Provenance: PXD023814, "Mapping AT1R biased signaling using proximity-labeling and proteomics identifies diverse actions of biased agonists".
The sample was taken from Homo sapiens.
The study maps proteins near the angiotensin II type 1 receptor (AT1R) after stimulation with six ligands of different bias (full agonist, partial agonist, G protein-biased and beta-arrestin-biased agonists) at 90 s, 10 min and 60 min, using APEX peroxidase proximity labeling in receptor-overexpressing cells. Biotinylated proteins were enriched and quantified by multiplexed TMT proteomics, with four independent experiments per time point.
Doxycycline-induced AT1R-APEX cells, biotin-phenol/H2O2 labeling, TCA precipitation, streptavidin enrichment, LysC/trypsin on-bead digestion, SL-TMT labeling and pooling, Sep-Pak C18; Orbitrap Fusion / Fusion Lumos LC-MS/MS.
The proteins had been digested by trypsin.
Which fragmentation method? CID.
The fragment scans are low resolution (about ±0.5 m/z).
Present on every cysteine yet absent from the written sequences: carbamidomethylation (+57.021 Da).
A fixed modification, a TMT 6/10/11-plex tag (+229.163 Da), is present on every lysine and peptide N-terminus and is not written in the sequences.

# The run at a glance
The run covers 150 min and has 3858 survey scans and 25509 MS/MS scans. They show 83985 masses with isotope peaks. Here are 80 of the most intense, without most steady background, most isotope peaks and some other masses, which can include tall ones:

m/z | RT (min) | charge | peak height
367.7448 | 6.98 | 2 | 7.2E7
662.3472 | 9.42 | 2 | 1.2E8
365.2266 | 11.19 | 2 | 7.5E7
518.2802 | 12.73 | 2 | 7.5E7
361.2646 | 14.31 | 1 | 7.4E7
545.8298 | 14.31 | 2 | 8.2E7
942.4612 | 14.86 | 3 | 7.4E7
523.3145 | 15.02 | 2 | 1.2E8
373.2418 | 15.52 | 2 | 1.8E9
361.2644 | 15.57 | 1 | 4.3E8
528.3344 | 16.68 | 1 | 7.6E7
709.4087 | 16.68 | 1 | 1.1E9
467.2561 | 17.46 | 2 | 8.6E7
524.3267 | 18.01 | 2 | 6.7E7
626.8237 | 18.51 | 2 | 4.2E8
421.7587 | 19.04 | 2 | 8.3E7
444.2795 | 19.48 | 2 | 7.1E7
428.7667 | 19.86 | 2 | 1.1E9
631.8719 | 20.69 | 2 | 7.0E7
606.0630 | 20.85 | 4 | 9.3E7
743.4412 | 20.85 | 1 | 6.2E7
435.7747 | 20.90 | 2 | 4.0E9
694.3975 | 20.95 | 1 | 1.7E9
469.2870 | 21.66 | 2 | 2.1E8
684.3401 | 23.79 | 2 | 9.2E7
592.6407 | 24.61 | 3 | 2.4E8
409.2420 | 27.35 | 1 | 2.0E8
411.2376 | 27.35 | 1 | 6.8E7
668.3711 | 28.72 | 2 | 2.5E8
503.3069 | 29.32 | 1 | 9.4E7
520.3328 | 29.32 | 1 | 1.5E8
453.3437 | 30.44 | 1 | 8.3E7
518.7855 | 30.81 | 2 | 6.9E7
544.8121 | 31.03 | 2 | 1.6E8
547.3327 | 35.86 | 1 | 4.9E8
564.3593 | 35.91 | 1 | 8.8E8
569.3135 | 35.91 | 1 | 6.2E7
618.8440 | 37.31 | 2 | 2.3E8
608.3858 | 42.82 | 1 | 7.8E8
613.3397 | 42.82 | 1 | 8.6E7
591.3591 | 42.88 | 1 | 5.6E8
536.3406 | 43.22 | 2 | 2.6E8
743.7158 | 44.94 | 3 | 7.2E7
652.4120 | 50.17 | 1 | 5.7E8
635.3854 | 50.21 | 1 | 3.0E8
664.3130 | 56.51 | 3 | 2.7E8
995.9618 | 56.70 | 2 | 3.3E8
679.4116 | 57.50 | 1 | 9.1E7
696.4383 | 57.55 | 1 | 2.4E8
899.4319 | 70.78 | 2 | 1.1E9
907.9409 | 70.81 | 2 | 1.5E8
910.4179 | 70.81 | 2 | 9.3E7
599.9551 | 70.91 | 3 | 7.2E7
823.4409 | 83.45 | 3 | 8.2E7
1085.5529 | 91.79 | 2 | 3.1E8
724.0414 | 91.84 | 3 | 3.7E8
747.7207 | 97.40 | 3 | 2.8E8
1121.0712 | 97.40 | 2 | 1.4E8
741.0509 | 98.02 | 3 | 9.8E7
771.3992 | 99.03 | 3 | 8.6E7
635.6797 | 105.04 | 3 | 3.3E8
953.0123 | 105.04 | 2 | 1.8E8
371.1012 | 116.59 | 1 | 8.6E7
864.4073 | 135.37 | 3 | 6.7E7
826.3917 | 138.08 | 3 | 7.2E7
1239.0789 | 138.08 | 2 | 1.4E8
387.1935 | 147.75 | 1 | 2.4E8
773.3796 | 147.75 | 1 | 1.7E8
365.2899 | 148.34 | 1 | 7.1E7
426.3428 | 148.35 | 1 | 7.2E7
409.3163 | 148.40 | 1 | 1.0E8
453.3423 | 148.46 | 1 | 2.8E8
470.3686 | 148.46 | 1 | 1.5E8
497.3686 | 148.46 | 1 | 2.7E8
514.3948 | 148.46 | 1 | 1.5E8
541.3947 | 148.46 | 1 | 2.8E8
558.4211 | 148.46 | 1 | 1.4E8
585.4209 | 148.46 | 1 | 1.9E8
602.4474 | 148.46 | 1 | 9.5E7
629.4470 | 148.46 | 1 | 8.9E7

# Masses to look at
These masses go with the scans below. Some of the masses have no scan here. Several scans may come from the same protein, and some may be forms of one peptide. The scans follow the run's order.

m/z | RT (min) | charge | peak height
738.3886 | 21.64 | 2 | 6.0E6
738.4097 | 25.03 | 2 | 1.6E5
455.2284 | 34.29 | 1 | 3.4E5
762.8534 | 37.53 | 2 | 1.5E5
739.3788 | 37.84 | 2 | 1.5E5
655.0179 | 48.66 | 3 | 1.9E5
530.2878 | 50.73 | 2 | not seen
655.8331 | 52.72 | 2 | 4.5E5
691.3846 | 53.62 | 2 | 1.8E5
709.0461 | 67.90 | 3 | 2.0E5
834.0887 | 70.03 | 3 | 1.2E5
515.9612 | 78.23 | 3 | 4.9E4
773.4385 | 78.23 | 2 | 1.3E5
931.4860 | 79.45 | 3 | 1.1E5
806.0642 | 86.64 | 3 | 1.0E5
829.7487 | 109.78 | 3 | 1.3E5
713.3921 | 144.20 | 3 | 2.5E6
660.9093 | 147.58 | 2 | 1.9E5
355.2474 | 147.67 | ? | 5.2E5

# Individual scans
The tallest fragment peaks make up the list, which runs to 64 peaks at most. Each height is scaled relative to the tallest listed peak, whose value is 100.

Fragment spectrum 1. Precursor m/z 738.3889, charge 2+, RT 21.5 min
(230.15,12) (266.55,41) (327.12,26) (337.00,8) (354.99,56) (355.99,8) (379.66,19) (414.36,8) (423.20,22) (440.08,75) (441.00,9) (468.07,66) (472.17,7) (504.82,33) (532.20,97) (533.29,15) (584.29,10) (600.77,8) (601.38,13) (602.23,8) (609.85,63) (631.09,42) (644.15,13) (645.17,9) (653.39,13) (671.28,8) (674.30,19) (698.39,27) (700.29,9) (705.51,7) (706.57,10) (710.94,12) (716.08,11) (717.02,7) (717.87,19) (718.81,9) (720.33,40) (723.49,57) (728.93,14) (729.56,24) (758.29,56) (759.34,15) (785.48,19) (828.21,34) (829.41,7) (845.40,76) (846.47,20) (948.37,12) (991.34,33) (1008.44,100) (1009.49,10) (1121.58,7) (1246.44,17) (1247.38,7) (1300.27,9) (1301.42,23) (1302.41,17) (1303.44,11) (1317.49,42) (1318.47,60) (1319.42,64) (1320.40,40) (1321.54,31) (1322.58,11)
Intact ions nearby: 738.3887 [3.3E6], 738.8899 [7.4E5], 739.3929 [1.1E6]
Best hit: none found

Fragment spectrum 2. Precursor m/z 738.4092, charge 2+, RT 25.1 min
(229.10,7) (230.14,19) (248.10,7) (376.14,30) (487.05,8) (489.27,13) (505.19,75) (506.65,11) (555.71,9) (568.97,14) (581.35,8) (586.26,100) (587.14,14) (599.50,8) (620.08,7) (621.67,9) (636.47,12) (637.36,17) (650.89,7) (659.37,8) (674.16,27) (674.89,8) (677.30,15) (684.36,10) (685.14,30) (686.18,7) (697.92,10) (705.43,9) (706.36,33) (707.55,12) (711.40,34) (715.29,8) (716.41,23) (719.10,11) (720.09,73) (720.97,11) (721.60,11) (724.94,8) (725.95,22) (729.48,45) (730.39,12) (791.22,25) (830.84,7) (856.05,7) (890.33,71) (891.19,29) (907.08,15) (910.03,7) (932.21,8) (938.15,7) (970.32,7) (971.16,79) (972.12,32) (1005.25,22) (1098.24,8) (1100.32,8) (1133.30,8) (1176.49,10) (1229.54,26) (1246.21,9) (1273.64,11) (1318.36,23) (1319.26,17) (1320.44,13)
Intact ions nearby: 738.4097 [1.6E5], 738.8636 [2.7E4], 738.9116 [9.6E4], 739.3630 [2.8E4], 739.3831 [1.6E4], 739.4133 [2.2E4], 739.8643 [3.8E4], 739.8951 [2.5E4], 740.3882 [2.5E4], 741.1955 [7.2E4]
Best hit: LQDVGNDEK (prob. 0.99)
Protein: Centrosomal protein of 192 kDa (CEP192, Q8TEP8)
Fragment annotation:
376.14 y1
505.19 y2
568.97 b3-NH3
586.26 b3
587.14 b3 13C
620.08 y3
685.14 b4
686.18 b4 13C
729.48 precursor-H2O^2+
791.22 y5
890.33 y6
891.19 y6 13C
971.16 b7
972.12 b7 13C
1005.25 y7
1100.32 b8
1133.30 y8

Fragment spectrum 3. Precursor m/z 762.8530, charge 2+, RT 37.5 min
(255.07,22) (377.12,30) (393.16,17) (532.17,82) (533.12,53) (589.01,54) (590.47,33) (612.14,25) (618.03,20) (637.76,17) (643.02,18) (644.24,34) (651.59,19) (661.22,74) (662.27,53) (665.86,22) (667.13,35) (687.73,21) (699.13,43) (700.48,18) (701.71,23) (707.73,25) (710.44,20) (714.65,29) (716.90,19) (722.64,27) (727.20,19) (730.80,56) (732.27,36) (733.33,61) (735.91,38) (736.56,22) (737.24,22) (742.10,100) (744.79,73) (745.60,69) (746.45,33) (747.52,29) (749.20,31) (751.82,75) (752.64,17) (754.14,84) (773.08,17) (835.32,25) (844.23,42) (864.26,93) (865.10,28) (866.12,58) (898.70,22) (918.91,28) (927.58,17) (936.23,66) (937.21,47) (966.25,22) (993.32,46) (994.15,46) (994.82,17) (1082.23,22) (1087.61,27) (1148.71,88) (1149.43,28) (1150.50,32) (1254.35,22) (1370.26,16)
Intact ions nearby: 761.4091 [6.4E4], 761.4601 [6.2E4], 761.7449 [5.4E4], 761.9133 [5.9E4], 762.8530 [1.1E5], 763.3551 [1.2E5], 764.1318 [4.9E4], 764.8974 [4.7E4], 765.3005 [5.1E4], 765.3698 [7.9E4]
Best hit: FPDCDEPYPR (prob. 0.95)
Protein: Frizzled-3 (FZD3, Q9NPG1)
Fragment annotation:
255.07 y2-NH3
377.12 b1
532.17 y4
661.22 y5
749.20 b4
754.14 precursor-H2O^2+
864.26 b5
865.10 b5 13C
936.23 y7
937.21 y7 13C
993.32 b6

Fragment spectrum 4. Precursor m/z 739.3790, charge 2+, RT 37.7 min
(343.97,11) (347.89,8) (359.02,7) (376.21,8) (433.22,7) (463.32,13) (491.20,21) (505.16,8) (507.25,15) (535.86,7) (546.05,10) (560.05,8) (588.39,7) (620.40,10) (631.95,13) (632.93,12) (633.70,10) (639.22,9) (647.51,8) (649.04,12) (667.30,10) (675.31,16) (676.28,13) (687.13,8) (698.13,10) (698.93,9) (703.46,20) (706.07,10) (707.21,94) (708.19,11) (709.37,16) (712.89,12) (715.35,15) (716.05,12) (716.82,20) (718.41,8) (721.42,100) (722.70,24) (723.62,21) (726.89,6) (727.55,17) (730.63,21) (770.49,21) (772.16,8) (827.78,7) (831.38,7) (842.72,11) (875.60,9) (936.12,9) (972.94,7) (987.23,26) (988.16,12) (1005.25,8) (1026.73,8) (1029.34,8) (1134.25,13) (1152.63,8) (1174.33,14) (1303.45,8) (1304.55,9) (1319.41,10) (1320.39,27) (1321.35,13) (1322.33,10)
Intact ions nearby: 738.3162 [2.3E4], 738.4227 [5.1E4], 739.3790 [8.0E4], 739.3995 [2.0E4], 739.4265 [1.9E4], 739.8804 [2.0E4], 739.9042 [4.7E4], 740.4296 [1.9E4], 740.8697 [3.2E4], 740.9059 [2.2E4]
Best hit: NFPQLSEEER (prob. 0.99)
Protein: Transmembrane protein 41B (TMEM41B, Q5BJD5)
Fragment annotation:
343.97 b1
433.22 y3
491.20 b2
560.05 a3
631.95 y5-NH3
649.04 y5
698.13 b4-H2O
716.05 b4
987.23 y8
988.16 y8 13C
1134.25 y9
1174.33 b8
1303.45 b9

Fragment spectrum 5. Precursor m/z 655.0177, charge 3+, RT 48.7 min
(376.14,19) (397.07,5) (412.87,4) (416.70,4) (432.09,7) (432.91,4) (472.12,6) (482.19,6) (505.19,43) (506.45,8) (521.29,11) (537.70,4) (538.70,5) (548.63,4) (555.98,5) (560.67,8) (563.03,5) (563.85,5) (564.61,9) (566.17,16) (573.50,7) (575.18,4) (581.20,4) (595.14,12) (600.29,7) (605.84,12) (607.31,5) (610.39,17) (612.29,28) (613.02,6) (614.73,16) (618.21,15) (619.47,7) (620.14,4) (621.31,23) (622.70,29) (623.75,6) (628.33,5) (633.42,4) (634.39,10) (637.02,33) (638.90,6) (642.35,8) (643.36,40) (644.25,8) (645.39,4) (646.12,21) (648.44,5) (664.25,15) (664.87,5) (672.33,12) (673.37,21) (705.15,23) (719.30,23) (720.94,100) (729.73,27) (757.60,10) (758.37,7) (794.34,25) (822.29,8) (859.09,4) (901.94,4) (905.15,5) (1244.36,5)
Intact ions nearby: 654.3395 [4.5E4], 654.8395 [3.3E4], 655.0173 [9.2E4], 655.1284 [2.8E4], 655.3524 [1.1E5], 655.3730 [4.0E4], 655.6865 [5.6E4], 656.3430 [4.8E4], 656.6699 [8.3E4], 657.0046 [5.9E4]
Best hit: NQDSEVDGGITLEK (prob. 0.90)
Protein: Two pore channel protein 1 (TPCN1, Q9ULQ1)
Fragment annotation:
376.14 y1
416.70 y5^2+
472.12 b2
505.19 y2
537.70 b8^2+
566.17 b9^2+
600.29 y3-H2O
618.21 y3
622.70 b10^2+
646.12 a4
664.25 b11-H2O^2+
673.37 b11^2+
719.30 y4
720.94 b12-H2O^2+
729.73 b12^2+
794.34 b13^2+
1244.36 b10

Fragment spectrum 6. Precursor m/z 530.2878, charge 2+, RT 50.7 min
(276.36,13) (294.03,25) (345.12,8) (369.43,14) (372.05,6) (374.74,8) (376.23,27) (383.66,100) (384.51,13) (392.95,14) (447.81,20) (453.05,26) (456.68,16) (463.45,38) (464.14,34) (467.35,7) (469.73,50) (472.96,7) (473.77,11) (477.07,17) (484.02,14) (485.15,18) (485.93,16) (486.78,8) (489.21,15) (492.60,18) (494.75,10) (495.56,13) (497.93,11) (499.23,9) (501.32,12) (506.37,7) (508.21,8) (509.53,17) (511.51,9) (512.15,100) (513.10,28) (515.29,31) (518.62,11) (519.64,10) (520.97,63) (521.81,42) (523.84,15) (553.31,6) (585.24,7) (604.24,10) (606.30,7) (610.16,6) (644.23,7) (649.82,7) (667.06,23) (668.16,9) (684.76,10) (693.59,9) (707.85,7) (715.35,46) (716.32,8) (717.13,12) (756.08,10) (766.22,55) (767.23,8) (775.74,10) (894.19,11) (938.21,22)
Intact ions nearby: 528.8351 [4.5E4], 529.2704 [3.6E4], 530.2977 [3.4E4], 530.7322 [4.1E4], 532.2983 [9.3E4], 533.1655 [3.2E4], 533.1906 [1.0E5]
Best hit: DPPAGVQF (prob. 0.98)
Protein: Synapse-associated protein 1 (SYAP1, Q96A49)
Fragment annotation:
294.03 y2
345.12 b1
392.95 y3
610.16 b4
667.06 b5
668.16 b5 13C
715.35 y7
716.32 y7 13C
766.22 b6
767.23 b6 13C
894.19 b7

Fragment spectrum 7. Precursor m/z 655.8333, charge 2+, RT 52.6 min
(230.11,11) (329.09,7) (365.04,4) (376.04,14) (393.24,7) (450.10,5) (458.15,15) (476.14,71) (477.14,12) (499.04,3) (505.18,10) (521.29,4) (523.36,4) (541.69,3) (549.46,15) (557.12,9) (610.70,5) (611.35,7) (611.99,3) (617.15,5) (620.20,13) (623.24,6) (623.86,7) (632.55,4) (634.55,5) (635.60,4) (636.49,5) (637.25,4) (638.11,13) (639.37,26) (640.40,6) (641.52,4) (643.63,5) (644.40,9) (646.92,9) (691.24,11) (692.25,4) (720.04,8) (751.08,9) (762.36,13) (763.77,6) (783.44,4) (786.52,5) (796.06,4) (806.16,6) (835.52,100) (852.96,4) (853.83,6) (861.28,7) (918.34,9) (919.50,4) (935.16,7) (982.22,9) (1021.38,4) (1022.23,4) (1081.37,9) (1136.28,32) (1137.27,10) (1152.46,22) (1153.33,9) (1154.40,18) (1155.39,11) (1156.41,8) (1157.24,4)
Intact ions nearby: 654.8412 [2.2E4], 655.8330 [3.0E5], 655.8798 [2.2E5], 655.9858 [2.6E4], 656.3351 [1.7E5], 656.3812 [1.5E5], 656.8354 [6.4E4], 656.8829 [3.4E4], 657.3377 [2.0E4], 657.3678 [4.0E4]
Best hit: VEVYDWDR (prob. 0.95)
Protein: Copine-8 (CPNE8, Q86YQ8) (or a close relative)
Fragment annotation:
329.09 b1
458.15 b2
476.14 y3
477.14 y3 13C
557.12 b3
646.92 precursor-H2O^2+
835.52 b5
982.22 y7
1021.38 b6
1136.28 b7
1137.27 b7 13C

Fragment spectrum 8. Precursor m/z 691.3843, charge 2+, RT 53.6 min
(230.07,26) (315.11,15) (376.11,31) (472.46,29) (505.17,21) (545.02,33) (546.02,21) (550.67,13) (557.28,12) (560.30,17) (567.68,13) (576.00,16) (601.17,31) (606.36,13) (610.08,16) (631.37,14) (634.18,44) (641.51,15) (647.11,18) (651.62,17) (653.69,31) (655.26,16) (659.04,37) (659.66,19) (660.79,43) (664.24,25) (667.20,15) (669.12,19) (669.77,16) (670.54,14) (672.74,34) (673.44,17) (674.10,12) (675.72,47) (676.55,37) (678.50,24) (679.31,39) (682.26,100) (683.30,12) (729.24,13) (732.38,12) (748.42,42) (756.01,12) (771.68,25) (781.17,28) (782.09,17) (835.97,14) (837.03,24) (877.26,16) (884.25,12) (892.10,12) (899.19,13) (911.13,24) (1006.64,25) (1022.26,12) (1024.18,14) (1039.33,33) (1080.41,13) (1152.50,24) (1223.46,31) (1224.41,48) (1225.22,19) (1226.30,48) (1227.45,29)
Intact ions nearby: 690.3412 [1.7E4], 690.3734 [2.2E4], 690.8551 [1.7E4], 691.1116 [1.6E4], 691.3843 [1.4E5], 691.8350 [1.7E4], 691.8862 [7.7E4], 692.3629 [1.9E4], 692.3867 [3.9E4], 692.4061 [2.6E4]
Best hit: LEEFEEK (prob. 0.99)
Protein: Protein diaphanous homolog 3 (DIAPH3, Q9NSV4)
Fragment annotation:
315.11 a1
376.11 y1
505.17 y2
601.17 b3
634.18 y3
682.26 precursor-H2O^2+
748.42 b4
781.17 y4
782.09 y4 13C
877.26 b5
1022.26 y6-NH3
1039.33 y6

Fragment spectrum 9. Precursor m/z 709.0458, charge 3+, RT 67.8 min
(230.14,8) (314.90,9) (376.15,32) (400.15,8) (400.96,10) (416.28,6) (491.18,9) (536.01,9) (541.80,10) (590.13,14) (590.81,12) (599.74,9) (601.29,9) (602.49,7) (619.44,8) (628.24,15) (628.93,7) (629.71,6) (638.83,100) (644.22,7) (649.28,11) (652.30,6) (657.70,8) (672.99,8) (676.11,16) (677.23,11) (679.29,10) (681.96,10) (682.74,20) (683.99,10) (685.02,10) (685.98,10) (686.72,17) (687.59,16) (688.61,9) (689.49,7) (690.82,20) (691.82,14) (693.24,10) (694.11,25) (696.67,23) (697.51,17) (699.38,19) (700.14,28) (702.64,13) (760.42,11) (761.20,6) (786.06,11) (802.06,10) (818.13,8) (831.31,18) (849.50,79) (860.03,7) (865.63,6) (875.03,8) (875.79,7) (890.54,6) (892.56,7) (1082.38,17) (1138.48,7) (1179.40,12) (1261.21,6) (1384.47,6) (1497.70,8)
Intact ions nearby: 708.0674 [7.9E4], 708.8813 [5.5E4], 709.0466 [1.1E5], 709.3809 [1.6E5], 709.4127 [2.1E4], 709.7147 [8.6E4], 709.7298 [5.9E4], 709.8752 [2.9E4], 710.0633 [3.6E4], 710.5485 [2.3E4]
Best hit: ELETFPPPEDLHDK (prob. 0.99)
Protein: Protein diaphanous homolog 3 (DIAPH3, Q9NSV4)
Fragment annotation:
314.90 y3^2+
376.15 y1
491.18 y2
541.80 y7^2+
590.13 y8^2+
601.29 b3
628.24 y3
638.83 y9^2+
693.24 b10^2+
831.31 b5-H2O
849.50 b5
1082.38 y7
1179.40 y8
1384.47 b10
1497.70 b11

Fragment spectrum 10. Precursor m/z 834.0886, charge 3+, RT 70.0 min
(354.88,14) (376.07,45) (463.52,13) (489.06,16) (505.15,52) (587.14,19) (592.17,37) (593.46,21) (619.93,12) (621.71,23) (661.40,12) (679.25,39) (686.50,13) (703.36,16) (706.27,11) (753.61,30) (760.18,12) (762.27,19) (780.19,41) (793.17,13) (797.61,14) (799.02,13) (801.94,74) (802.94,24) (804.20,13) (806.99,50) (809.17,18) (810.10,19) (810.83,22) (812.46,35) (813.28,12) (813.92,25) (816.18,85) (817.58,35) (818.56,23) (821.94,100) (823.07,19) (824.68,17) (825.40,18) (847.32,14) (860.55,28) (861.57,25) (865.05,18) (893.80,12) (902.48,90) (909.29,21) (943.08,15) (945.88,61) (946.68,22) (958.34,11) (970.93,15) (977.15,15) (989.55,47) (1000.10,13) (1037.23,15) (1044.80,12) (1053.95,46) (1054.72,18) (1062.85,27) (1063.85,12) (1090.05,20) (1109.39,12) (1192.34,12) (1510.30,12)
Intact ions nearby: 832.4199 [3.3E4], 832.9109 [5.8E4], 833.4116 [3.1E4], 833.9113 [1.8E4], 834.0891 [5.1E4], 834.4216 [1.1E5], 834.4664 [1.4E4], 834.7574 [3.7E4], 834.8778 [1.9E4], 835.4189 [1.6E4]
Best hit: CDEQASGLTSLDLTTSSEK (prob. 0.99)
Protein: Superkiller complex protein 2 (SKIC2, Q15477)
Fragment annotation:
376.07 y1
505.15 y2
587.14 b9-H2O^2+
592.17 y3
679.25 y4
706.27 y11^2+
780.19 y5
810.10 b13^2+
816.18 b5-NH3
825.40 y14-H2O^2+
902.48 b15-H2O^2+
945.88 b16-H2O^2+
977.15 b7
989.55 b17-H2O^2+ or y17-H2O^2+
1053.95 b18-H2O^2+
1062.85 b18^2+
1109.39 y8

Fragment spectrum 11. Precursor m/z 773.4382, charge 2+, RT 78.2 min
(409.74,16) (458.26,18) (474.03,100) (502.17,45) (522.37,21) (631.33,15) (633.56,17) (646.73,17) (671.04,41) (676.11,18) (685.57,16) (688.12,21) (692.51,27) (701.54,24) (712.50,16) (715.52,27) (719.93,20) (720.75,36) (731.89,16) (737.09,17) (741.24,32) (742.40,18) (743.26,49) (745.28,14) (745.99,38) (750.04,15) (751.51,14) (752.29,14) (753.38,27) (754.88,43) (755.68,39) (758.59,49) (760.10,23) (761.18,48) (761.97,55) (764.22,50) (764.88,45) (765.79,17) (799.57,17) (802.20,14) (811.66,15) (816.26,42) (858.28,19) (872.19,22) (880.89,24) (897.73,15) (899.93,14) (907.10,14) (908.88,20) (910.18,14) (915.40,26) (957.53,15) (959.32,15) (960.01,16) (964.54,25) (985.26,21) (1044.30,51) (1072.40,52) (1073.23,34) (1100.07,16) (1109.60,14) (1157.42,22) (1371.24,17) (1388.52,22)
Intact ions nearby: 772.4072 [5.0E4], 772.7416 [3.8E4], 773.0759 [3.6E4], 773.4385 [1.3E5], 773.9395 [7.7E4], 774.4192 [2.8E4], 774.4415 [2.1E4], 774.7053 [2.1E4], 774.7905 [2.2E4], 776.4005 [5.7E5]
Best hit: EDLTQVELLTR (prob. 0.99)
Protein: Centrosomal protein of 192 kDa (CEP192, Q8TEP8)
Fragment annotation:
474.03 b2
502.17 y4
631.33 y5
688.12 b4
764.22 precursor-H2O^2+
816.26 b5
858.28 y7
915.40 b6
959.32 y8
1044.30 b7
1072.40 y9
1073.23 y9 13C
1157.42 b8

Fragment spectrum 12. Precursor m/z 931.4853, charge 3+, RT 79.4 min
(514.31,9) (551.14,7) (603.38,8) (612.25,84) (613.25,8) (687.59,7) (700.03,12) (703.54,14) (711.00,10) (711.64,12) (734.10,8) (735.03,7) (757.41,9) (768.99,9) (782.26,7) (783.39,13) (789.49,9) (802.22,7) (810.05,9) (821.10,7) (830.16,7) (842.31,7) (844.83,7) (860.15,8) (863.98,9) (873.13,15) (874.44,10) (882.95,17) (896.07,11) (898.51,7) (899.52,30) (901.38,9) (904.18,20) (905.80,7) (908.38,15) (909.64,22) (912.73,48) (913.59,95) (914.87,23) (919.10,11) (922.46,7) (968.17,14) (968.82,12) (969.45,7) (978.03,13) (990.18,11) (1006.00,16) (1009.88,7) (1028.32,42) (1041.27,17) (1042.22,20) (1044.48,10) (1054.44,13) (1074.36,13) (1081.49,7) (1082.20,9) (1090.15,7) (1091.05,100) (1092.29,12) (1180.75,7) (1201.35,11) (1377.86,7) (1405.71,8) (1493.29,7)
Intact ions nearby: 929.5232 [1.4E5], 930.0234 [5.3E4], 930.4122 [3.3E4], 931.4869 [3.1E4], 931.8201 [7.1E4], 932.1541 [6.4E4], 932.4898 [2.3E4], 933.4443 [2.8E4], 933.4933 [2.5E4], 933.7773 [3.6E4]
Best hit: NAVGEGPSSPPQEVFVGEAVPTAAPR (prob. 0.90)
Protein: Protein sidekick-2 (SDK2, Q58EX2)
Fragment annotation:
514.31 b3
612.25 y6
613.25 y6 13C
757.41 b6
782.26 y8
882.95 y17^2+
912.73 b16^2+
968.17 y10
1006.00 b18^2+
1028.32 b9
1041.27 b19^2+
1082.20 b20-H2O^2+
1091.05 b20^2+

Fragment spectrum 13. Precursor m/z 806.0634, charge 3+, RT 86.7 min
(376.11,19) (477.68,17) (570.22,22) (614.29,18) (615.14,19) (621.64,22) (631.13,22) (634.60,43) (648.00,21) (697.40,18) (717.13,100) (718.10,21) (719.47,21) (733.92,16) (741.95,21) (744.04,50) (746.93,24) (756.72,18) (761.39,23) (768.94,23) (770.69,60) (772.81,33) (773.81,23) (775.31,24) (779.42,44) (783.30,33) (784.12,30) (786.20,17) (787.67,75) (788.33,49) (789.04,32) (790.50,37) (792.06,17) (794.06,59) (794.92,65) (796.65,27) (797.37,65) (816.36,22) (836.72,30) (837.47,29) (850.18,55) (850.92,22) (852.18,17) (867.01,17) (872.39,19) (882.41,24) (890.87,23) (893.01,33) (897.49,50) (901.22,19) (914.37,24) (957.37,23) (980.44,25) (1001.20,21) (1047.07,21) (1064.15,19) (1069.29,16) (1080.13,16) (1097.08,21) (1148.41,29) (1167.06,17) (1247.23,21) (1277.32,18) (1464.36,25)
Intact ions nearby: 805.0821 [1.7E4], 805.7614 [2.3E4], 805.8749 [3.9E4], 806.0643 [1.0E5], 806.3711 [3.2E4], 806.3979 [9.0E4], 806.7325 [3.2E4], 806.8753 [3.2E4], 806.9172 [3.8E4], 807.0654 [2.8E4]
Best hit: GTDVDVHWEFEQIQDNVR (prob. 0.99)
Protein: Solute carrier family 2, facilitated glucose transporter member 6 (SLC2A6, Q9UGQ3)
Fragment annotation:
570.22 b8^2+
631.13 y5
634.60 b9^2+
717.13 b5
718.10 b5 13C
744.04 y6
772.81 b11^2+
816.36 b6
836.72 b12^2+
850.18 y13^2+
872.39 y7
893.01 b13^2+
957.37 y15^2+ or b14^2+
1001.20 y8
1148.41 y9
1277.32 y10

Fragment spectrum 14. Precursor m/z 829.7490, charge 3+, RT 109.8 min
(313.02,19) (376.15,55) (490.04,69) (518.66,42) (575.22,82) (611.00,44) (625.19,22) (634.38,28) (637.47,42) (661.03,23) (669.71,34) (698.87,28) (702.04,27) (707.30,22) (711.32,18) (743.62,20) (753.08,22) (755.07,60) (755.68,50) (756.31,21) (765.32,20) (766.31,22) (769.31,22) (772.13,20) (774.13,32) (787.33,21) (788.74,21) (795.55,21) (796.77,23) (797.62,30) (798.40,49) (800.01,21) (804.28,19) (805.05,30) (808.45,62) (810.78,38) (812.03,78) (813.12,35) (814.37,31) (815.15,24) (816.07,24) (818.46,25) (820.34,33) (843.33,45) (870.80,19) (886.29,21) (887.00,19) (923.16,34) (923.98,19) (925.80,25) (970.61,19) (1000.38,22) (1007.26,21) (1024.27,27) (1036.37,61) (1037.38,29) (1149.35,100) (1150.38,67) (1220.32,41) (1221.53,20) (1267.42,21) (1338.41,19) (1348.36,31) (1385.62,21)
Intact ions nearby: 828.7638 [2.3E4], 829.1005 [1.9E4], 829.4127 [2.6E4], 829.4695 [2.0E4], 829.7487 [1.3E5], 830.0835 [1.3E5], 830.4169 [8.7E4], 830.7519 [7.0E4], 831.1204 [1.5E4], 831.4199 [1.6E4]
Best hit: SGSEAFDLIAQDEEEFNK (prob. 0.99)
Protein: Centrosomal protein of 192 kDa (CEP192, Q8TEP8)
Fragment annotation:
376.15 y1
490.04 y2
575.22 b9^2+
611.00 b10^2+
634.38 y8^2+
661.03 b5
669.71 y9^2+
766.31 y4
796.77 b13^2+
923.16 b7
923.98 b7 13C
925.80 b15^2+
1007.26 y6-NH3
1024.27 y6
1036.37 b8
1037.38 b8 13C
1149.35 b9
1150.38 b9 13C
1220.32 b10
1267.42 y8
1338.41 y9
1348.36 b11

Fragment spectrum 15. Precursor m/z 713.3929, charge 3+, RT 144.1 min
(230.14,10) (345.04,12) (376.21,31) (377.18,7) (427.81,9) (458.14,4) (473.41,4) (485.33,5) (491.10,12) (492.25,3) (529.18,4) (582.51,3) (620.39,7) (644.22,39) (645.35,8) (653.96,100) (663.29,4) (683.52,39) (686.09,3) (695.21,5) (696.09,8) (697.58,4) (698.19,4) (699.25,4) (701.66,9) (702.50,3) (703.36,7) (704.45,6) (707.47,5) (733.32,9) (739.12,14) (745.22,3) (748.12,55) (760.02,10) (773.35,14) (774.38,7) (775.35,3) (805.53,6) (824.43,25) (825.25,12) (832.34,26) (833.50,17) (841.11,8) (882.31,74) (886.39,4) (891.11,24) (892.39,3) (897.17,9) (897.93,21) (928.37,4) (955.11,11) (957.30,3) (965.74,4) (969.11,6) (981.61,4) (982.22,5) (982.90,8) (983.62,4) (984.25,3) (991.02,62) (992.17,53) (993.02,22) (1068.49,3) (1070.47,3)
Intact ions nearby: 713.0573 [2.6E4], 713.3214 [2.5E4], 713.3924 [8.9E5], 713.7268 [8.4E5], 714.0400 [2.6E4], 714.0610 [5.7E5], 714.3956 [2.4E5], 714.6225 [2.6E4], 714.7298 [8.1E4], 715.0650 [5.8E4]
Best hit: SRFSSVSVARSAAGSGGLGR (prob. 0.75)
Protein: Keratin, type II cytoskeletal 75 (KRT75, O95678) (or a close relative), a common contaminant, if the peptide is right
Fragment annotation:
230.14 y5^2+
345.04 y3
473.41 b2
491.10 b7^2+
620.39 b3
653.96 b10^2+
697.58 b11^2+
733.32 b12^2+
824.43 y18-H2O^2+
832.34 y10
897.93 b17^2+

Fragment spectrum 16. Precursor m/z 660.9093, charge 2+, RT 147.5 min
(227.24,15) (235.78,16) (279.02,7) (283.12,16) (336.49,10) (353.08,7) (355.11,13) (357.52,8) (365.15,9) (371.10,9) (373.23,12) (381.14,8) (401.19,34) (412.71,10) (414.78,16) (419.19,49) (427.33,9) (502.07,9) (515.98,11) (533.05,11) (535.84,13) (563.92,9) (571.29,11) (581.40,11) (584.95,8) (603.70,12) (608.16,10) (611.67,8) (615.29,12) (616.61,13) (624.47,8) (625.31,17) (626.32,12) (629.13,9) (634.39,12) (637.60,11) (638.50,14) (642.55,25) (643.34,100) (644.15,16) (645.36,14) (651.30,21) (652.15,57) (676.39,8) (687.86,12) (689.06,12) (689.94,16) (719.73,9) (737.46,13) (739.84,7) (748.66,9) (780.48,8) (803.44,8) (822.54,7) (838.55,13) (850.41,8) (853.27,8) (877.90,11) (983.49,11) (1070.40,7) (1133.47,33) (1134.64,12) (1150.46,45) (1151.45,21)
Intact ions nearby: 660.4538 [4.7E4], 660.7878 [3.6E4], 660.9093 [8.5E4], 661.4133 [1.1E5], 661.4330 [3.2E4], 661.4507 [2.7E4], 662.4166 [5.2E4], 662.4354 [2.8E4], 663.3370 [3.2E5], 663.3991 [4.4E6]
Best hit: no peptide assigned

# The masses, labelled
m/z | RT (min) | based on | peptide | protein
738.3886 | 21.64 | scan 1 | unknown | -
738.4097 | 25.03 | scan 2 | LQDVGNDEK | CEP192
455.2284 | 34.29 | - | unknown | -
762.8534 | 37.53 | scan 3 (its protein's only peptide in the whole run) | FPDCDEPYPR | FZD3 (rests on one peptide)
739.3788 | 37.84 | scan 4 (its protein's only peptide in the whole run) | NFPQLSEEER | TMEM41B (rests on one peptide)
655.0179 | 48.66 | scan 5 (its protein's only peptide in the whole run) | NQDSEVDGGITLEK | TPCN1 (rests on one peptide)
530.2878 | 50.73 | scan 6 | DPPAGVQF | SYAP1
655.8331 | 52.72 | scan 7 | VEVYDWDR | CPNE8 (or a close relative)
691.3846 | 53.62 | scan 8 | LEEFEEK | DIAPH3
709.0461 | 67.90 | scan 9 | ELETFPPPEDLHDK | DIAPH3
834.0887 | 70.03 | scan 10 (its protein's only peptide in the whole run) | CDEQASGLTSLDLTTSSEK | SKIC2 (rests on one peptide)
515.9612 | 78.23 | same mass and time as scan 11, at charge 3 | EDLTQVELLTR | CEP192
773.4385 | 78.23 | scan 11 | EDLTQVELLTR | CEP192
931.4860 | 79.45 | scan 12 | NAVGEGPSSPPQEVFVGEAVPTAAPR | SDK2
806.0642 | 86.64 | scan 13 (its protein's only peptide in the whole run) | GTDVDVHWEFEQIQDNVR | SLC2A6 (rests on one peptide)
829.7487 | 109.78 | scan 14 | SGSEAFDLIAQDEEEFNK | CEP192
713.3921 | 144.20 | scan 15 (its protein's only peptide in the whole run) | SRFSSVSVARSAAGSGGLGR (uncertain) | KRT75 (or a close relative), a contaminant, if the peptide is right (rests on one peptide)
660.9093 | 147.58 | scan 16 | unknown | -
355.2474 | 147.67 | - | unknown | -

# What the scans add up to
- Scans 2, 11 and 14: 3 peptides of Centrosomal protein of 192 kDa (CEP192, Q8TEP8). These scans cover residues 510-527, 888-896 and 2230-2240 of its 2537 residues.
- Scans 8 and 9: 2 peptides of Protein diaphanous homolog 3 (DIAPH3, Q9NSV4). These scans cover residues 502-508 and 935-948 of its 1193 residues.